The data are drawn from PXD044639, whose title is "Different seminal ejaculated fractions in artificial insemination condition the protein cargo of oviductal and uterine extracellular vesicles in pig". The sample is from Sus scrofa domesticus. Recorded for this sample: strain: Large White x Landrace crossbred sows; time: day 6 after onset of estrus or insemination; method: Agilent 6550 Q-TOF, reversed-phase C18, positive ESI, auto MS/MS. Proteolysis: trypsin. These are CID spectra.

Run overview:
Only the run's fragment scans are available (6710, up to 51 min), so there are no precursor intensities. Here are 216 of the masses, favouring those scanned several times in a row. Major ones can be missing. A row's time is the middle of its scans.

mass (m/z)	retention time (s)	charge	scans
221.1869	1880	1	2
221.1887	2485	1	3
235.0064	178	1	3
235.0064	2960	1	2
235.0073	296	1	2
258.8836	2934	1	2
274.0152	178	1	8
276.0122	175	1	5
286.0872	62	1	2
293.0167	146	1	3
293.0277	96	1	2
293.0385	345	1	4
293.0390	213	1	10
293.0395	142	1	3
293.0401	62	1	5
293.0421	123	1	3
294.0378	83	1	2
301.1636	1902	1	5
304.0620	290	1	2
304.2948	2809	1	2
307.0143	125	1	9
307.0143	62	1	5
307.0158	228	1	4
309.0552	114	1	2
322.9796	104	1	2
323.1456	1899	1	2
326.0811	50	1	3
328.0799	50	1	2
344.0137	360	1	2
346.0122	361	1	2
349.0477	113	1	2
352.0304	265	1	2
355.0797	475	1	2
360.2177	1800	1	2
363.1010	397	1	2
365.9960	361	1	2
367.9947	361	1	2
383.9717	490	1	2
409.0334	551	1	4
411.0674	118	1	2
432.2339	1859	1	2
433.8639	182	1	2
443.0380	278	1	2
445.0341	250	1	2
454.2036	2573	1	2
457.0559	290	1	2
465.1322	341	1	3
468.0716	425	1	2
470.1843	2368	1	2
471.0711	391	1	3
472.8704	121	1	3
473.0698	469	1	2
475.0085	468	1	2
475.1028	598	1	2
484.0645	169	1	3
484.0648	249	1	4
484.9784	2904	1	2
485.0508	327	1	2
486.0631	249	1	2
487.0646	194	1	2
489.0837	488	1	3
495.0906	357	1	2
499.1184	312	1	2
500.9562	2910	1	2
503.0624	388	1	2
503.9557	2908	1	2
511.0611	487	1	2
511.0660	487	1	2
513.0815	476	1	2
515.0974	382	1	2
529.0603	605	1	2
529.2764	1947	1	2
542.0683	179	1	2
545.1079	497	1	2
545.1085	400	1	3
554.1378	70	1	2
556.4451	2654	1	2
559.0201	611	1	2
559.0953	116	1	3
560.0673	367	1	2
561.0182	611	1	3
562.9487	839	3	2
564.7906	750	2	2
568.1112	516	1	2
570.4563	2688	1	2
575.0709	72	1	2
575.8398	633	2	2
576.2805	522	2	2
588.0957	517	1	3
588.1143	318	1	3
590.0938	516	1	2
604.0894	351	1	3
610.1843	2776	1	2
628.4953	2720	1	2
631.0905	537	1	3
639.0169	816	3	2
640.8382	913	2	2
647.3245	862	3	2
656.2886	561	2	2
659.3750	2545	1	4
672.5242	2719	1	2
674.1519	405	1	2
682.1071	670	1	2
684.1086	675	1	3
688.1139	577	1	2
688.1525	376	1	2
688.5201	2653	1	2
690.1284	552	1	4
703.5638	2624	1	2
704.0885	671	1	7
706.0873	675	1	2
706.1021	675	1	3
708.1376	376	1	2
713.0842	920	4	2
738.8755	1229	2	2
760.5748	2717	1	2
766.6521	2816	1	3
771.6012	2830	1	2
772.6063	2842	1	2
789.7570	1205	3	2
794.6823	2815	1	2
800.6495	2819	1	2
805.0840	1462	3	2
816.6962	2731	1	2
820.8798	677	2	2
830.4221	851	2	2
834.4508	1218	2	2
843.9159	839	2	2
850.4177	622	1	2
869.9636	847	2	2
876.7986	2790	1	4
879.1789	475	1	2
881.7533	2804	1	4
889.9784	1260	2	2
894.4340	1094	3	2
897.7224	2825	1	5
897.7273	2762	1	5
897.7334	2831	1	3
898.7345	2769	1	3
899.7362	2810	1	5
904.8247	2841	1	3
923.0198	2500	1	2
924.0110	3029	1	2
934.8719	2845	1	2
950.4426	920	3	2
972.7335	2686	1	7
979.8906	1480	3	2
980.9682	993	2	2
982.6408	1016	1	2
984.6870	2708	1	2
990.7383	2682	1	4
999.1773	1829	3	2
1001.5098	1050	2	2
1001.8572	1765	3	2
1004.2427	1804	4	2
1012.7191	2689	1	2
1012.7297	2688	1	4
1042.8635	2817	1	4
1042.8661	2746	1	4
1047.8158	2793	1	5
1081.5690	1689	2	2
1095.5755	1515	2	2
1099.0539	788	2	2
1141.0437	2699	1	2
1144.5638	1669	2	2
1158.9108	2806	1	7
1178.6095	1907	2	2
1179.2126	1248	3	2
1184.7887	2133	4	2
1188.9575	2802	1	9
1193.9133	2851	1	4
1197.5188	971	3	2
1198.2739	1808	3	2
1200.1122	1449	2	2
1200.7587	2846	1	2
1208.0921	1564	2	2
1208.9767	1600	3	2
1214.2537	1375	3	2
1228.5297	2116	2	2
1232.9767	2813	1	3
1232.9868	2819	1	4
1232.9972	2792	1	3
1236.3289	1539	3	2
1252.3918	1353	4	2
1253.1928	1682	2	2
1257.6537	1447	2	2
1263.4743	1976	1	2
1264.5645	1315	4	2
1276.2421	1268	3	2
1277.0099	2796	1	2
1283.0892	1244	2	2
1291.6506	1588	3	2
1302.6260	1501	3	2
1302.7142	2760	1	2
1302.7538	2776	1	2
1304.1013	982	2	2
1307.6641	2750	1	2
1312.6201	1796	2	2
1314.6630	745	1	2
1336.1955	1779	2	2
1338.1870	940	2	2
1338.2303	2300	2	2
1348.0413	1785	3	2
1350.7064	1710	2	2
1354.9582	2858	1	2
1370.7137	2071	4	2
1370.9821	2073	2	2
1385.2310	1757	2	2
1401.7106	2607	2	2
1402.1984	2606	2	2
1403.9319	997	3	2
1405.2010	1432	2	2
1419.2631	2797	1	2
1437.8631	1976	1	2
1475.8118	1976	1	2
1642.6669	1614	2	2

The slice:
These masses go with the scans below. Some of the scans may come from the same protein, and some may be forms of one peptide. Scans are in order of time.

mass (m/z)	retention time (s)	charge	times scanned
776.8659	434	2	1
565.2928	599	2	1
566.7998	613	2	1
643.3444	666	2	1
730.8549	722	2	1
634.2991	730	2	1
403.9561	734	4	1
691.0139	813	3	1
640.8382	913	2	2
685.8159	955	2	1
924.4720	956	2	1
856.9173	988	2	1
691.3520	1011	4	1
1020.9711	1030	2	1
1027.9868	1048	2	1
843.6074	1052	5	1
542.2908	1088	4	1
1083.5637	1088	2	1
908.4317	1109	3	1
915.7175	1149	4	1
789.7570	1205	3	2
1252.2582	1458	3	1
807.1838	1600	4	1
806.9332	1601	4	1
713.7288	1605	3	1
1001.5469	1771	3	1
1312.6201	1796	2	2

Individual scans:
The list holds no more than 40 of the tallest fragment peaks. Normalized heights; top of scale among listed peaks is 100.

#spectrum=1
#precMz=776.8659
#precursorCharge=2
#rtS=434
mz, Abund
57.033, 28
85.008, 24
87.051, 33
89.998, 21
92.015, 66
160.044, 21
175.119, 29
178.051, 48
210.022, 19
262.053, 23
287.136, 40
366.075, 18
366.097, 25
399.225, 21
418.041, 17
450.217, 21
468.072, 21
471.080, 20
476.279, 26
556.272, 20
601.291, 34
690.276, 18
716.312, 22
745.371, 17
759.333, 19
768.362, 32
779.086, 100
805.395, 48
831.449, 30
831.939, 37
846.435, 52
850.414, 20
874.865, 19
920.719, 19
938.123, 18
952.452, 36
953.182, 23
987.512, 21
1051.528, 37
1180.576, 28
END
Sequence: TANSQVM(ox)GSANSTLR - 0.75; or something else - 0.25
From: G protein-coupled receptor class C group 5 member C (GPRC5C, A0A287BM30), if the peptide is right
Fragment matches:
* 175.119 = y1
* 287.136 = b3
* 476.279 = y4
* 601.291 = b6
* 768.362 = precursor-NH3++
* 952.452 = y9
* 1051.528 = y10

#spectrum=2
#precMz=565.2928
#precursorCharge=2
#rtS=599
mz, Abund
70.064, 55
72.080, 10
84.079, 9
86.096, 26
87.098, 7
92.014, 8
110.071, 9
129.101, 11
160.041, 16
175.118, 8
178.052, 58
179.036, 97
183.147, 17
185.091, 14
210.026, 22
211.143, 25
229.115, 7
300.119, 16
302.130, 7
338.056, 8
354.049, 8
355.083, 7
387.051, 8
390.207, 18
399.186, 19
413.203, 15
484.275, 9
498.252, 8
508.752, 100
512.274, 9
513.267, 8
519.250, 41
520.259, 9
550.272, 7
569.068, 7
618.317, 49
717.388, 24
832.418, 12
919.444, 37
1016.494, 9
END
Sequence: LPSDVVEGSAR - 0.99
From: PZP alpha-2-macroglobulin like (PZP, A0A8D0PV72)
Fragment matches:
* 70.064 = P immonium
* 72.080 = V immonium
* 86.096 = L/I immonium
* 175.118 = y1
* 183.147 = a2
* 185.091 = internal-PS
* 211.143 = b2
* 229.115 = internal-VE
* 300.119 = internal-PSD
* 390.207 = y4
* 399.186 = internal-PSDV
* 413.203 = b4
* 484.275 = a5
* 498.252 = internal-PSDVV
* 508.752 = y10++
* 512.274 = b5
* 519.250 = y5
* 618.317 = y6
* 717.388 = y7
* 832.418 = y8
* 919.444 = y9
* 1016.494 = y10

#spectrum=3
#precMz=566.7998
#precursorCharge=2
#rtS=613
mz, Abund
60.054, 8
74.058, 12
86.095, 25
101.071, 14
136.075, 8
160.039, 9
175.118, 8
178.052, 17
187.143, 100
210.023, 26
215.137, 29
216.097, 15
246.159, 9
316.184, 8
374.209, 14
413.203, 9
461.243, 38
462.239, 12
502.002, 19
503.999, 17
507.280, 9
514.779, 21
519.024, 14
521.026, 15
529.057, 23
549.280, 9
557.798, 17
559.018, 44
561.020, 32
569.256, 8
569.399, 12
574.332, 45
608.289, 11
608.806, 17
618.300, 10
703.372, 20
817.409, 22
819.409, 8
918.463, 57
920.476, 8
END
Sequence: TLTNELSQAR - 0.99
From: Ezrin (A0A480UUL9)
Fragment matches:
* 74.058 = a1
* 86.095 = L/I immonium
* 101.071 = Q immonium
* 175.118 = y1
* 187.143 = a2
* 215.137 = b2
* 216.097 = internal-TN
* 246.159 = y2
* 316.184 = b3
* 374.209 = y3
* 413.203 = b4-NH3
* 461.243 = y4
* 507.280 = y9-H2O++
* 557.798 = precursor-H2O++
* 574.332 = y5
* 703.372 = y6
* 817.409 = y7
* 918.463 = y8

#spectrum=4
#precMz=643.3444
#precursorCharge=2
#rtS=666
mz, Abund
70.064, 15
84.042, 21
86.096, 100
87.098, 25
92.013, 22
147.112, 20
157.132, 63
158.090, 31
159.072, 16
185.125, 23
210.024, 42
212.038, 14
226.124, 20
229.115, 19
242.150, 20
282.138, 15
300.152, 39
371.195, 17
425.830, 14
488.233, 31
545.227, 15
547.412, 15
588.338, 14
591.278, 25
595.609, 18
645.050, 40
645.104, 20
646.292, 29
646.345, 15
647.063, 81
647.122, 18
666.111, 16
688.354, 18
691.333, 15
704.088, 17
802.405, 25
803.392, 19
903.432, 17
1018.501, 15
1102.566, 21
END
Sequence: AIDALNNGELQK - 0.99
From: Suppression of tumorigenicity 13 (Colon carcinoma) (Hsp70 interacting protein) (ST13, A0A0B8RVG5)
Fragment matches:
* 84.042 = E-H2O immonium
* 86.096 = L/I immonium
* 147.112 = y1
* 157.132 = a2
* 185.125 = b2
* 282.138 = b3-H2O
* 300.152 = b3
* 371.195 = b4
* 688.354 = y6
* 802.405 = y7

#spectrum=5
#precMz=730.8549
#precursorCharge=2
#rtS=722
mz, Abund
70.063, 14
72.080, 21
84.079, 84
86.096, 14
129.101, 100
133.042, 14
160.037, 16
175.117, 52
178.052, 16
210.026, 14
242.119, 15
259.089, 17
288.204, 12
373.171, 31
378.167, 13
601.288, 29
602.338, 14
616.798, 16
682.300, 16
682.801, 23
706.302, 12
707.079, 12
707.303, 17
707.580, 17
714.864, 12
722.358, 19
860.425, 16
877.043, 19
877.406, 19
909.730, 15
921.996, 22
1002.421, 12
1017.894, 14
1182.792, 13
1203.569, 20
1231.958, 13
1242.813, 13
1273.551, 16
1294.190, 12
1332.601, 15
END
Sequence: KEDEVEEWQLR - 0.99
From: Ezrin (A0A480UUL9)
Fragment matches:
* 72.080 = V immonium
* 84.079 = K-NH3 immonium
* 86.096 = L/I immonium
* 175.117 = y1
* 288.204 = y2
* 373.171 = b3
* 601.288 = b5
* 602.338 = y4
* 860.425 = y6
* 1203.569 = y9
* 1332.601 = y10

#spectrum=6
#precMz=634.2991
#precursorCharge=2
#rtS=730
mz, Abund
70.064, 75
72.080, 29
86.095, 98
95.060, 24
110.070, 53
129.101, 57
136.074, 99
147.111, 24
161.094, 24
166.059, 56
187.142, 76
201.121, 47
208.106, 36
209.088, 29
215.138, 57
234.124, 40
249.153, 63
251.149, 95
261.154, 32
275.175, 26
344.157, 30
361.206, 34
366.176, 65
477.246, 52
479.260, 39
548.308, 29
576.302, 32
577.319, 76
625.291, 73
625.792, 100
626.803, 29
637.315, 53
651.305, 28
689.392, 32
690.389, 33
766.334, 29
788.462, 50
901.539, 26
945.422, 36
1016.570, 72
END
Sequence: QPYLDDFQNK - 0.70; or something else - 0.30
From: Apolipoprotein A-I (APOA1, P18648), if the peptide is right
Fragment matches:
* 70.064 = P immonium
* 86.095 = L/I immonium
* 129.101 = y1-H2O
* 136.074 = Y immonium
* 147.111 = y1
* 208.106 = b2-H2O
* 209.088 = b2-NH3
* 261.154 = y2
* 625.291 = precursor-H2O++
* 625.792 = precursor-NH3++
* 651.305 = y5
* 766.334 = y6

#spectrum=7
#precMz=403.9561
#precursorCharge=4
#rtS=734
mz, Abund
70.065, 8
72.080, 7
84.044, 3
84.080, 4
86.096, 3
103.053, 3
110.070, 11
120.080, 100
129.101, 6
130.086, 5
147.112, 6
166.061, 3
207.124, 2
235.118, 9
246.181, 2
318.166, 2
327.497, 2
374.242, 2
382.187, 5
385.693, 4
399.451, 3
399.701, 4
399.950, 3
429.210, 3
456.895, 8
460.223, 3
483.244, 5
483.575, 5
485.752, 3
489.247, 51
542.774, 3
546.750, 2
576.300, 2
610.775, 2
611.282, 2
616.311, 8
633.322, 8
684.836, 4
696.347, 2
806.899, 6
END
Sequence: FPHFNLSHGSDQVK - 0.99
From: Hemoglobin subunit alpha (HBA, P01965) (or a close relative)
Fragment matches:
* 70.065 = P immonium
* 72.080 = V immonium
* 84.044 = Q-NH3 immonium
* 84.080 = K-NH3 immonium
* 86.096 = L/I immonium
* 110.070 = H immonium
* 120.080 = F immonium
* 129.101 = y1-H2O
* 130.086 = y1-NH3
* 147.112 = y1
* 207.124 = internal-PH-CO
* 235.118 = internal-PH
* 246.181 = y2
* 327.497 = b8+++
* 374.242 = y3
* 382.187 = b3
* 385.693 = y7++
* 399.451 = precursor-H2O++++
* 399.701 = precursor-NH3++++
* 399.950 = precursor-NH3++++ isotope
* 429.210 = y8++
* 456.895 = y12+++
* 485.752 = y9++
* 489.247 = y13+++
* 542.774 = y10++
* 576.300 = y5
* 611.282 = b11-H2O++
* 616.311 = y11++
* 633.322 = y6
* 684.836 = y12++
* 696.347 = internal-PHFNLS
* 806.899 = precursor++

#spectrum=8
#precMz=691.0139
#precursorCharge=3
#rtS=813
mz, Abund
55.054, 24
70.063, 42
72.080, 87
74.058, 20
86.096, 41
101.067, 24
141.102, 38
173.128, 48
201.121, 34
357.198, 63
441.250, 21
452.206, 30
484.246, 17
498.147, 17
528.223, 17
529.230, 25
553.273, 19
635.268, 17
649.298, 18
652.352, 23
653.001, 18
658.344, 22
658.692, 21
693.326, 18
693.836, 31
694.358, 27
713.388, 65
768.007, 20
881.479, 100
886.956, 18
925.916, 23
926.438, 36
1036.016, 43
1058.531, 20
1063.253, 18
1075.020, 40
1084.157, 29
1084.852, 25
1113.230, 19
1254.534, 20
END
Sequence: LLEDDSETTSVPAPSSAPVR - 0.60; or something else - 0.40
From: BAR/IMD domain-containing adapter protein 2-like 1 (BAIAP2L1, A0A8D1JGT7), if the peptide is right
Fragment matches:
* 70.063 = P immonium
* 72.080 = V immonium
* 86.096 = L/I immonium
* 357.198 = y7++
* 441.250 = y9++
* 713.388 = y7
* 881.479 = y9
* 1036.016 = precursor++

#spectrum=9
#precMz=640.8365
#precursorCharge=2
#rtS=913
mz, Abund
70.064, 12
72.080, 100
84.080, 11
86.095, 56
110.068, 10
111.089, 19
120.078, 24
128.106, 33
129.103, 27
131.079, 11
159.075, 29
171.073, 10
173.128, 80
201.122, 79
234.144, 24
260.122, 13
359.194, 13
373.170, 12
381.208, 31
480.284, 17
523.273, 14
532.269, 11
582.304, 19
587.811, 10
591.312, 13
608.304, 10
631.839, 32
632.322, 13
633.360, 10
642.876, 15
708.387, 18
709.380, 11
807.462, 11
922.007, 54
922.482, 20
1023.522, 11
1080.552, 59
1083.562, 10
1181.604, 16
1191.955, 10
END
Sequence: VTGTDVDIVFSK - 0.99
From: Tubulin polymerization-promoting protein family member 3 (TPPP3, A0A8D0TL84)
Fragment matches:
* 72.080 = V immonium
* 84.080 = K-NH3 immonium
* 86.095 = L/I immonium
* 120.078 = F immonium
* 129.103 = y1-H2O
* 159.075 = internal-TG
* 173.128 = a2
* 201.122 = b2
* 234.144 = y2
* 260.122 = internal-TGT
* 359.194 = b4
* 373.170 = internal-GTDV
* 381.208 = y3
* 480.284 = y4
* 532.269 = y10-NH3++
* 582.304 = y11-H2O++
* 591.312 = y11++
* 631.839 = precursor-H2O++
* 632.322 = precursor-NH3++
* 708.387 = y6
* 807.462 = y7
* 922.482 = y8
* 1023.522 = y9
* 1080.552 = y10
* 1181.604 = y11

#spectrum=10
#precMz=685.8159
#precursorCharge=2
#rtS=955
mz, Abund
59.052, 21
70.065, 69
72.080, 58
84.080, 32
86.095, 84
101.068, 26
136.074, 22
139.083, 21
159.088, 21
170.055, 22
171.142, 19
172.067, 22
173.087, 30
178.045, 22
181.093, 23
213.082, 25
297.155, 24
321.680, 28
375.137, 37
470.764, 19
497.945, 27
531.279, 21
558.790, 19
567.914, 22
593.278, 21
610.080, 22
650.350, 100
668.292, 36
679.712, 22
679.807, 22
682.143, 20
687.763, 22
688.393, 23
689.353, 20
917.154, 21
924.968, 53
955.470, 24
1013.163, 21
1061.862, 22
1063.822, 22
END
Sequence: DNWDSLGSTFTK - 0.60; or something else - 0.40
From: Apolipoprotein A-I (APOA1, P18648), if the peptide is right
Fragment matches:
* 84.080 = K-NH3 immonium
* 86.095 = L/I immonium
* 955.470 = y9

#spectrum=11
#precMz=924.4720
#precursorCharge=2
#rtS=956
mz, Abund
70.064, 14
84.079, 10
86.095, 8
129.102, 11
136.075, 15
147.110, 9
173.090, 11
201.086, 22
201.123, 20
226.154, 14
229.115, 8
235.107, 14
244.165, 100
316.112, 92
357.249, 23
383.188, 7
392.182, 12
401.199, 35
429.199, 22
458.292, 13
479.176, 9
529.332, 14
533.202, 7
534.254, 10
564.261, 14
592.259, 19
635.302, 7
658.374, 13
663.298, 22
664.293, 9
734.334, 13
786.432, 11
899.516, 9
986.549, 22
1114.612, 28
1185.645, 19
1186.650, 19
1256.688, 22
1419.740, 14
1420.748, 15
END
Sequence: AEDIYAAQSLQEATLPK - 0.99
From: G protein-coupled receptor class C group 5 member C (GPRC5C, A0A287BM30)
Fragment matches:
* 70.064 = P immonium
* 84.079 = K-NH3 immonium
* 86.095 = L/I immonium
* 129.102 = y1-H2O
* 136.075 = Y immonium
* 147.110 = y1
* 173.090 = a2
* 201.086 = b2
* 201.123 = internal-SL
* 226.154 = y2-H2O
* 235.107 = internal-YA
* 244.165 = y2
* 316.112 = b3
* 357.249 = y3
* 392.182 = internal-DIY
* 401.199 = a4
* 429.199 = b4
* 458.292 = y4
* 529.332 = y5
* 564.261 = a5
* 592.259 = b5
* 635.302 = a6
* 658.374 = y6
* 663.298 = b6
* 734.334 = b7
* 786.432 = y7
* 899.516 = y8
* 986.549 = y9
* 1114.612 = y10
* 1185.645 = y11
* 1186.650 = y11 isotope
* 1256.688 = y12
* 1419.740 = y13
* 1420.748 = y13 isotope

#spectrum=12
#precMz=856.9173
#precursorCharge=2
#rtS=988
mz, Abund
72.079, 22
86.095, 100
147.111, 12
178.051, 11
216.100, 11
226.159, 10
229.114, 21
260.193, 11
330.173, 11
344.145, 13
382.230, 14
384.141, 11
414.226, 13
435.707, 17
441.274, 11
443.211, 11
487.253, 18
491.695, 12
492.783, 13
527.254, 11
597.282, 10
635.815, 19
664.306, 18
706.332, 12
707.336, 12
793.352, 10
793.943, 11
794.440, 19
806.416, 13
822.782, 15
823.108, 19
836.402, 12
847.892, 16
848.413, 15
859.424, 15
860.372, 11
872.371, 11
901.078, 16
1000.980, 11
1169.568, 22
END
Sequence: VDIDTPDLDIEGPEGK - 0.90
From: PDZ domain-containing protein (A0A8D1WNQ8)
Fragment matches:
* 72.079 = V immonium
* 86.095 = L/I immonium
* 147.111 = y1
* 344.145 = internal-DID
* 443.211 = b4
* 487.253 = y5
* 635.815 = y12++
* 848.413 = precursor-NH3++
* 1169.568 = y11

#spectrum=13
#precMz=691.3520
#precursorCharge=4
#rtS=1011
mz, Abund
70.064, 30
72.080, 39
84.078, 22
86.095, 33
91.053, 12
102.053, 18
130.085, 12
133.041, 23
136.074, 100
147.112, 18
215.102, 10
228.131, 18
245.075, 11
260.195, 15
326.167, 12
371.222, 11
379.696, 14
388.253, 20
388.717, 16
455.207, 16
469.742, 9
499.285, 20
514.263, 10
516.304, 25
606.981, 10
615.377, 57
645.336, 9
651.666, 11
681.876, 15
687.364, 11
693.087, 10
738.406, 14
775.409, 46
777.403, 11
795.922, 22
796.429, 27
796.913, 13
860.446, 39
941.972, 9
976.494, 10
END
Sequence: unknown

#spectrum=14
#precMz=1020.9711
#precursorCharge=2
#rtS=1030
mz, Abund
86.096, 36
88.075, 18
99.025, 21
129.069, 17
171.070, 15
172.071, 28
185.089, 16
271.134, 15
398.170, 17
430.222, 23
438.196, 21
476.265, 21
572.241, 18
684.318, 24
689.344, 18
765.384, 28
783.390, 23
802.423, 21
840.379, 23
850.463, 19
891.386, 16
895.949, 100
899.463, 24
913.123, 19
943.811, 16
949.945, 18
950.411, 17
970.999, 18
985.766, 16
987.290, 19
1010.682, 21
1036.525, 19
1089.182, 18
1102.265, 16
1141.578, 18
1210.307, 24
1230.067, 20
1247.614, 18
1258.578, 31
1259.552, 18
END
Sequence: GPSVDVEVPDVDLEC(cam)PDAK - 0.60; or something else - 0.40
From: PDZ domain-containing protein (A0A8D1WNQ8), if the peptide is right
Fragment matches:
* 86.096 = L/I immonium
* 430.222 = y4
* 438.196 = b5-H2O
* 572.241 = y5-H2O
* 684.318 = b7
* 765.384 = b8-H2O
* 783.390 = b8
* 1258.578 = y11

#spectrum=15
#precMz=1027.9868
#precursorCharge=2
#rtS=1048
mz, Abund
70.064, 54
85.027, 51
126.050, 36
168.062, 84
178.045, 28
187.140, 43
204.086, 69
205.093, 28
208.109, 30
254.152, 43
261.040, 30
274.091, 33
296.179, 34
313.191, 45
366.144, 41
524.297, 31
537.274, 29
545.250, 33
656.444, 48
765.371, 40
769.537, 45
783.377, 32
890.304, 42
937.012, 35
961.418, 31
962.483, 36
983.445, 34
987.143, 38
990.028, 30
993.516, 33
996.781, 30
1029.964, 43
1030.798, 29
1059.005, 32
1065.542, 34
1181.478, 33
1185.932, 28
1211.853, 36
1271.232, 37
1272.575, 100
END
Sequence: none found

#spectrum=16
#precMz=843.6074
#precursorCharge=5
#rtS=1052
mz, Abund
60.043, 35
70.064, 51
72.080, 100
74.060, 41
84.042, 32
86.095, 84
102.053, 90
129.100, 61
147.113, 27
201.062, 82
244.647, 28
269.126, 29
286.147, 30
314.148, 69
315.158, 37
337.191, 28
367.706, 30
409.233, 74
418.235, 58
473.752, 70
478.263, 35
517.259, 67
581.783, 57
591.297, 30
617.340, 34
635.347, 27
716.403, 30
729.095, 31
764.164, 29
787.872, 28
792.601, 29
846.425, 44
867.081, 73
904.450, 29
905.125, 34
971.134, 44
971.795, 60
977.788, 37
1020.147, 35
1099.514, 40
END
Sequence: none found

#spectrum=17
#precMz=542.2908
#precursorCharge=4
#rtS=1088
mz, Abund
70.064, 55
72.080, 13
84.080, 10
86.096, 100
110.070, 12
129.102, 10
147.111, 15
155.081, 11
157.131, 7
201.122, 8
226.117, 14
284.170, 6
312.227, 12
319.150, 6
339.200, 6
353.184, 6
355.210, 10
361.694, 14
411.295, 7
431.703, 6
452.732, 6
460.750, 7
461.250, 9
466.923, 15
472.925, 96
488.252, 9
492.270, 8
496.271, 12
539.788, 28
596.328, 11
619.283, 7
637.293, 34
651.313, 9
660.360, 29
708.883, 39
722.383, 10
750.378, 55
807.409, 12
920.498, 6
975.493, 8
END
Sequence: VGHLDDLPGALSALSDLHAHK - 0.99
From: Hemoglobin subunit alpha (HBA, P01965) (or a close relative)
Fragment matches:
* 70.064 = P immonium
* 72.080 = V immonium
* 84.080 = K-NH3 immonium
* 86.096 = L/I immonium
* 110.070 = H immonium
* 129.102 = a2
* 147.111 = y1
* 155.081 = internal-PG
* 201.122 = internal-LS
* 226.117 = internal-PGA
* 284.170 = y2
* 319.150 = b6++
* 339.200 = internal-LPGA
* 355.210 = y3
* 452.732 = b9++
* 460.750 = y8++
* 472.925 = y14+++
* 488.252 = b10++
* 492.270 = y4
* 496.271 = y9++
* 539.788 = y10++
* 596.328 = y11++
* 619.283 = b6-H2O
* 637.293 = b6
* 660.360 = y13++
* 708.883 = y14++
* 722.383 = a7
* 750.378 = b7
* 807.409 = y7
* 920.498 = y8
* 975.493 = b10

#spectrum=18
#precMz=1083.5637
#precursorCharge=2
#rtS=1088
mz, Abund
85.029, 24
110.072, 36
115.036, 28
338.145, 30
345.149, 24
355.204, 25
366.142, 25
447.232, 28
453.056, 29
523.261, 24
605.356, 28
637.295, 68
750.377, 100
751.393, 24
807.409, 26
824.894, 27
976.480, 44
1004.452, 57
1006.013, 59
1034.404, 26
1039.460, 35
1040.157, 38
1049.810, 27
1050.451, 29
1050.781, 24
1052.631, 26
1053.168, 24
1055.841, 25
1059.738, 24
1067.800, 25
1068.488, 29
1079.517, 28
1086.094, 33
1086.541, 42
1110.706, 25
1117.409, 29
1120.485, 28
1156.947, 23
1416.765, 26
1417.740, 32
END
Same neutral mass as scan 17, in a different charge state and at about the same time. Shared peaks include scan 17's b6, b7, y3 and y7.
Sequence: VGHLDDLPGALSALSDLHAHK - 0.75; or something else - 0.25
From: Hemoglobin subunit alpha (HBA, P01965) (or a close relative), if the peptide is right
Fragment matches:
* 110.072 = H immonium
* 355.204 = y3
* 605.356 = y5
* 637.295 = b6
* 750.377 = b7
* 807.409 = y7
* 1416.765 = y14

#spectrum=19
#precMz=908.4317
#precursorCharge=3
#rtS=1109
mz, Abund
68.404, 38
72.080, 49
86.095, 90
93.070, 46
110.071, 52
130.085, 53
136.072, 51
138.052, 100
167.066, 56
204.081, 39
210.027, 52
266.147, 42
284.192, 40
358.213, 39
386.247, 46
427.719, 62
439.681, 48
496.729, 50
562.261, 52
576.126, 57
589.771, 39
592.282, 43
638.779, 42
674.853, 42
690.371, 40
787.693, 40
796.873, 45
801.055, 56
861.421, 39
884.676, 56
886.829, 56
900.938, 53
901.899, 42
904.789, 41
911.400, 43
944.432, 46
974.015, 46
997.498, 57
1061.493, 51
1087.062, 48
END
Sequence: unassigned

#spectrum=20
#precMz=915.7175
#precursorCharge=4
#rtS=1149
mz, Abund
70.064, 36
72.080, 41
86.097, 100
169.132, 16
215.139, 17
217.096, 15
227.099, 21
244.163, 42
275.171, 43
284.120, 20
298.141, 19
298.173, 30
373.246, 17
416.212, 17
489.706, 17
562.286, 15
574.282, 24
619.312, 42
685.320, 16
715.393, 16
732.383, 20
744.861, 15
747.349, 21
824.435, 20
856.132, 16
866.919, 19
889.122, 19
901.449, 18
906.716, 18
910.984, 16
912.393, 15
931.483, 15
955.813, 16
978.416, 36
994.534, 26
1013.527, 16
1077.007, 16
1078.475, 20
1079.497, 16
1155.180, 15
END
Sequence: DTVVKPLIVEPEGIEKEETFNTLVC(cam)ASETGEPK selected as M+1 - 0.45; or DTVVKPLIVEPEGIEKEETFN(deam)TLVC(cam)ASETGEPK - 0.10; or something else - 0.45
The extra dalton could be deamidation or an isotope peak.
From: PZP alpha-2-macroglobulin like (PZP, A0A8D0PV72), if the peptide is right
Fragment matches (top candidate):
* 70.064 = P immonium
* 72.080 = V immonium
* 86.097 = L/I immonium
* 244.163 = y2
* 298.141 = b3-H2O
* 489.706 = y9++
* 747.349 = y7
* 978.416 = y9
* 994.534 = b18-H2O++

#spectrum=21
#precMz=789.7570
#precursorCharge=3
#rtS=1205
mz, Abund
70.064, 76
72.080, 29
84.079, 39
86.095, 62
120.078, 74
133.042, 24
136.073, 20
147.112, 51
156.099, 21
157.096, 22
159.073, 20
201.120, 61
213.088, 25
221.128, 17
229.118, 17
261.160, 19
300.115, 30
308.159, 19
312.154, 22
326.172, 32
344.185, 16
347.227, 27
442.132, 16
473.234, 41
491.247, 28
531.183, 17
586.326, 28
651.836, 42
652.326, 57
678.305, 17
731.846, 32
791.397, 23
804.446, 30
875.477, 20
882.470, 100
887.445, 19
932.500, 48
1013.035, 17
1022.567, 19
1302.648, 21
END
Sequence: ETLFLPVSTEEVPPRPPSFPK - 0.90
From: Solute carrier family 15 member 2 (SLC15A2, A0A4X1TBF2)
Fragment matches:
* 70.064 = P immonium
* 72.080 = V immonium
* 84.079 = K-NH3 immonium
* 86.095 = L/I immonium
* 120.078 = F immonium
* 147.112 = y1
* 213.088 = b2-H2O
* 229.118 = internal-EV
* 261.160 = internal-LF
* 326.172 = b3-H2O
* 344.185 = b3
* 473.234 = b4-H2O
* 491.247 = b4
* 586.326 = b5-H2O
* 882.470 = y16++
* 1022.567 = y9

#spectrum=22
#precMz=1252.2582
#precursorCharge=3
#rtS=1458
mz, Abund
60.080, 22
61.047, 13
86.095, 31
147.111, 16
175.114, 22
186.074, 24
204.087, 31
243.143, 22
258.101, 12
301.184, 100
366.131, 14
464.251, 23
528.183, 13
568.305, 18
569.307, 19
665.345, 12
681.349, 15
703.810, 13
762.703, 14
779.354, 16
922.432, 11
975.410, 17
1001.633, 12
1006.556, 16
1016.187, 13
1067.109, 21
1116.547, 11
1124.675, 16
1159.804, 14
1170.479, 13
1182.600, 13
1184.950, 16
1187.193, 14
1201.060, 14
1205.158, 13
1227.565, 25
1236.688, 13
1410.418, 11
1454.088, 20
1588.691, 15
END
Sequence: NPSGLVPVLENSQGQLIYESAITC(cam)EYLDEAYPGK - 0.60; or something else - 0.40
From: Glutathione S-transferase omega-1 (GSTO1, Q9N1F5), if the peptide is right
Fragment matches:
* 86.095 = L/I immonium
* 147.111 = y1
* 301.184 = y3
* 464.251 = y4
* 568.305 = b6
* 665.345 = b7
* 779.354 = y7
* 1006.556 = b10

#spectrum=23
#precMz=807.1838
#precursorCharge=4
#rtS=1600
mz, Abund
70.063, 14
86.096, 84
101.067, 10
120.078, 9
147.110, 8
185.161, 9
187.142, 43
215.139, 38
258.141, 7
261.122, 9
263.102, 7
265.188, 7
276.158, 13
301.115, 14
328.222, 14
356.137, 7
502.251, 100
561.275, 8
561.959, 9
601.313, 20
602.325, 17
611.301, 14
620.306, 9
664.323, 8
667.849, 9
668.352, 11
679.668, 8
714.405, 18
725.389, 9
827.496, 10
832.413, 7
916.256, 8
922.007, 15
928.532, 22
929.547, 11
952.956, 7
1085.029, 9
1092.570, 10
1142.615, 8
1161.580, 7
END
Sequence: TIFPHTAGANQTLLSFAQGDIITLLVPEEK selected as M+1 - 0.75; or TIFPHTAGANQTLLSFAQ(deam)GDIITLLVPEEK - 0.05; or TIFPHTAGAN(deam)QTLLSFAQGDIITLLVPEEK - 0.05
The extra dalton could be deamidation or an isotope peak.
From: BAR/IMD domain-containing adapter protein 2-like 1 (BAIAP2L1, A0A8D1JGT7)
Fragment matches (top candidate):
* 70.063 = P immonium
* 86.096 = L/I immonium
* 120.078 = F immonium
* 147.110 = y1
* 187.142 = a2
* 215.139 = b2
* 258.141 = y2-H2O
* 276.158 = y2
* 301.115 = internal-QGD
* 328.222 = internal-TLL
* 502.251 = y4
* 561.275 = b11-NH3++
* 601.313 = y5
* 611.301 = b12-H2O++
* 620.306 = b12++
* 667.849 = b13-H2O++
* 668.352 = b13-H2O++ isotope
* 714.405 = y6
* 827.496 = y7
* 928.532 = y8
* 1092.570 = b21++

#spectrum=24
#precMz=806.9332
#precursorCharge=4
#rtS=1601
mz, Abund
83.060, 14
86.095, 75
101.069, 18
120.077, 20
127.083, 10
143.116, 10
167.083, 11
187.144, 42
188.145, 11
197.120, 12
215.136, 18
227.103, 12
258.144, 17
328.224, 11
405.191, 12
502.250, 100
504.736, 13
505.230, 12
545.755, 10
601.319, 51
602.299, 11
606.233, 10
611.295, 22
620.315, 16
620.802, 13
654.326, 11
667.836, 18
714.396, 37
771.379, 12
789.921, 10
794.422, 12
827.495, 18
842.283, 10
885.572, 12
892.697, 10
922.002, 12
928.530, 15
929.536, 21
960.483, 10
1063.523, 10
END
Sequence: TIFPHTAGANQTLLSFAQGDIITLLVPEEK - 0.90
From: BAR/IMD domain-containing adapter protein 2-like 1 (BAIAP2L1, A0A8D1JGT7)
Fragment matches:
* 86.095 = L/I immonium
* 187.144 = a2
* 188.145 = a2 isotope
* 215.136 = b2
* 227.103 = internal-PE
* 258.144 = y2-H2O
* 328.224 = internal-TLL
* 405.191 = y3
* 502.250 = y4
* 601.319 = y5
* 611.295 = b12-H2O++
* 620.315 = b12++
* 667.836 = b13-H2O++
* 714.396 = y6
* 827.495 = y7
* 928.530 = y8

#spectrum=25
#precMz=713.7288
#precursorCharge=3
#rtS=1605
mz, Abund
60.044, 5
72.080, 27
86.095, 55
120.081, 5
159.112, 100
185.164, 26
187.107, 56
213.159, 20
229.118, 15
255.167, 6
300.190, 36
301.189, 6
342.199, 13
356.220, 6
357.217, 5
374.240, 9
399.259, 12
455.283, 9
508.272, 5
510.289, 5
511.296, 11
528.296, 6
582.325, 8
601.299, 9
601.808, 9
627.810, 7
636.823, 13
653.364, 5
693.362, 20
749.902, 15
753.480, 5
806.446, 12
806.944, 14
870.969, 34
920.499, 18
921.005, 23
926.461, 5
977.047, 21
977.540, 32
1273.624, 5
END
Sequence: SVLVELILAFQDSAAAHNLK - 0.99
From: Mucin-1 (A0A8D1QS95)
Fragment matches:
* 60.044 = a1
* 72.080 = V immonium
* 86.095 = L/I immonium
* 120.081 = F immonium
* 159.112 = a2
* 185.164 = internal-VL-CO
* 187.107 = b2
* 213.159 = internal-VL
* 229.118 = internal-VE
* 300.190 = b3
* 342.199 = internal-LVE
* 356.220 = internal-ELI
* 357.217 = y3-NH3
* 374.240 = y3
* 399.259 = b4
* 455.283 = internal-LVEL
* 510.289 = b5-H2O
* 511.296 = y4
* 528.296 = b5
* 582.325 = y5
* 601.299 = y11++
* 627.810 = y12-H2O++
* 636.823 = y12++
* 653.364 = y6
* 693.362 = y13++
* 749.902 = y14++
* 806.446 = y15++
* 806.944 = y15++ isotope
* 870.969 = y16++
* 920.499 = y17++
* 921.005 = y17++ isotope
* 926.461 = y9
* 977.047 = y18++

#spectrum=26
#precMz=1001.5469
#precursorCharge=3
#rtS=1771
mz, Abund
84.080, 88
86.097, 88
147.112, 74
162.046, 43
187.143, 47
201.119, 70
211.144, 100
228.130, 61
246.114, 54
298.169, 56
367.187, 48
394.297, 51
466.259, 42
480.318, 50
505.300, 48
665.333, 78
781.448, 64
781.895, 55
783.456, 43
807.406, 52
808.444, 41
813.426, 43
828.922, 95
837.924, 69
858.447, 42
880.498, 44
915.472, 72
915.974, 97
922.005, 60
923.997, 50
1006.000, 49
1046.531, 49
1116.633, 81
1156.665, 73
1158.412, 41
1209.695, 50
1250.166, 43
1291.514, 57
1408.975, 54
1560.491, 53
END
Sequence: VIHSELQGGNQSPITLTAYIVTSLLGYK - 0.60; or something else - 0.40
From: CD109 molecule (A0A8D1YUA6), if the peptide is right
Fragment matches:
* 84.080 = K-NH3 immonium
* 86.097 = L/I immonium
* 147.112 = y1
* 665.333 = b13-H2O++
* 781.448 = y7
* 880.498 = y8
* 915.472 = b18-NH3++
* 915.974 = b18-NH3++ isotope
* 923.997 = b18++
* 1156.665 = y10
* 1209.695 = y11-H2O

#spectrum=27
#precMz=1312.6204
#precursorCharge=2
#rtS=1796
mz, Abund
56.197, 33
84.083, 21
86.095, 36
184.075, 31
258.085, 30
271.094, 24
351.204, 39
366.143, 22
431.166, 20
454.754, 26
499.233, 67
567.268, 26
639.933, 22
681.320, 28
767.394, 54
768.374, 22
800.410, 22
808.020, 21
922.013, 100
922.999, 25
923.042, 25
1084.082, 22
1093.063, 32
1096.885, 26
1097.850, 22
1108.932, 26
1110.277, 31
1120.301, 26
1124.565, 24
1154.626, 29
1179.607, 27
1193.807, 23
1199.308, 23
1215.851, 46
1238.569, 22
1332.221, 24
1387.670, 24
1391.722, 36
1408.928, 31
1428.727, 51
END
Sequence: (pyro)-QAEEPC(cam)LQSLVSQYLQTVTDFGK - 0.60; or something else - 0.40
From: Apolipoprotein A-II (APOA2, A0A4X1VK69), if the peptide is right
Fragment matches:
* 86.095 = L/I immonium
* 351.204 = y3
* 567.268 = y5
* 767.394 = y7
* 1238.569 = b11

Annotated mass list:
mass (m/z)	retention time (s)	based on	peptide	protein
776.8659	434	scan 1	TANSQVM(ox)GSANSTLR (uncertain)	GPRC5C, if the peptide is right
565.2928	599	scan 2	LPSDVVEGSAR	PZP
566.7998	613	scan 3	TLTNELSQAR	Ezrin (A0A480UUL9)
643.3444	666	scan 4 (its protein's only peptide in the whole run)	AIDALNNGELQK	ST13 (rests on one peptide)
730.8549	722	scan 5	KEDEVEEWQLR	Ezrin (A0A480UUL9)
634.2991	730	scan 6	QPYLDDFQNK (uncertain)	APOA1, if the peptide is right
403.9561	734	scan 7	FPHFNLSHGSDQVK	HBA (or a close relative)
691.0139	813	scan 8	LLEDDSETTSVPAPSSAPVR (uncertain)	BAIAP2L1, if the peptide is right
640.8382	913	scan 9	VTGTDVDIVFSK	TPPP3
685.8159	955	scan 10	DNWDSLGSTFTK (uncertain)	APOA1, if the peptide is right
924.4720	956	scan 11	AEDIYAAQSLQEATLPK	GPRC5C
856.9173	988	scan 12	VDIDTPDLDIEGPEGK	PDZ domain-containing protein (A0A8D1WNQ8)
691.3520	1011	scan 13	not assigned	-
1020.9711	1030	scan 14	GPSVDVEVPDVDLEC(cam)PDAK (uncertain)	PDZ domain-containing protein (A0A8D1WNQ8), if the peptide is right
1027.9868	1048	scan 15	not assigned	-
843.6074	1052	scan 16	not assigned	-
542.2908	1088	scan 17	VGHLDDLPGALSALSDLHAHK	HBA (or a close relative)
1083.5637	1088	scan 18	VGHLDDLPGALSALSDLHAHK (uncertain)	HBA (or a close relative), if the peptide is right
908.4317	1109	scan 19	not assigned	-
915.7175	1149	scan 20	DTVVKPLIVEPEGIEKEETFNTLVC(cam)ASETGEPK selected as M+1 (only a guess)	PZP, if the peptide is right
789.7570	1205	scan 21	ETLFLPVSTEEVPPRPPSFPK	SLC15A2
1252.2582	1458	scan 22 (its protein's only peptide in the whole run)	NPSGLVPVLENSQGQLIYESAITC(cam)EYLDEAYPGK (uncertain)	GSTO1, if the peptide is right (rests on one peptide)
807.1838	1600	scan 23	TIFPHTAGANQTLLSFAQGDIITLLVPEEK selected as M+1 (uncertain)	BAIAP2L1
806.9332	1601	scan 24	TIFPHTAGANQTLLSFAQGDIITLLVPEEK	BAIAP2L1
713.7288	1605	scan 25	SVLVELILAFQDSAAAHNLK	Mucin-1 (A0A8D1QS95)
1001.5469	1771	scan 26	VIHSELQGGNQSPITLTAYIVTSLLGYK (uncertain)	CD109 molecule (A0A8D1YUA6), if the peptide is right
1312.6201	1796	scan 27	(pyro)-QAEEPC(cam)LQSLVSQYLQTVTDFGK (uncertain)	APOA2, if the peptide is right

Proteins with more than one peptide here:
- Scans 3 and 5: 2 peptides of Ezrin (A0A480UUL9). These scans cover residues 438-448 and 532-541 of its 600 residues.
- Scans 7 and 17: 2 peptides of Hemoglobin subunit alpha (HBA, P01965). These scans cover residues 43-56 and 70-90 of its 141 residues. Scan 18 may belong here too.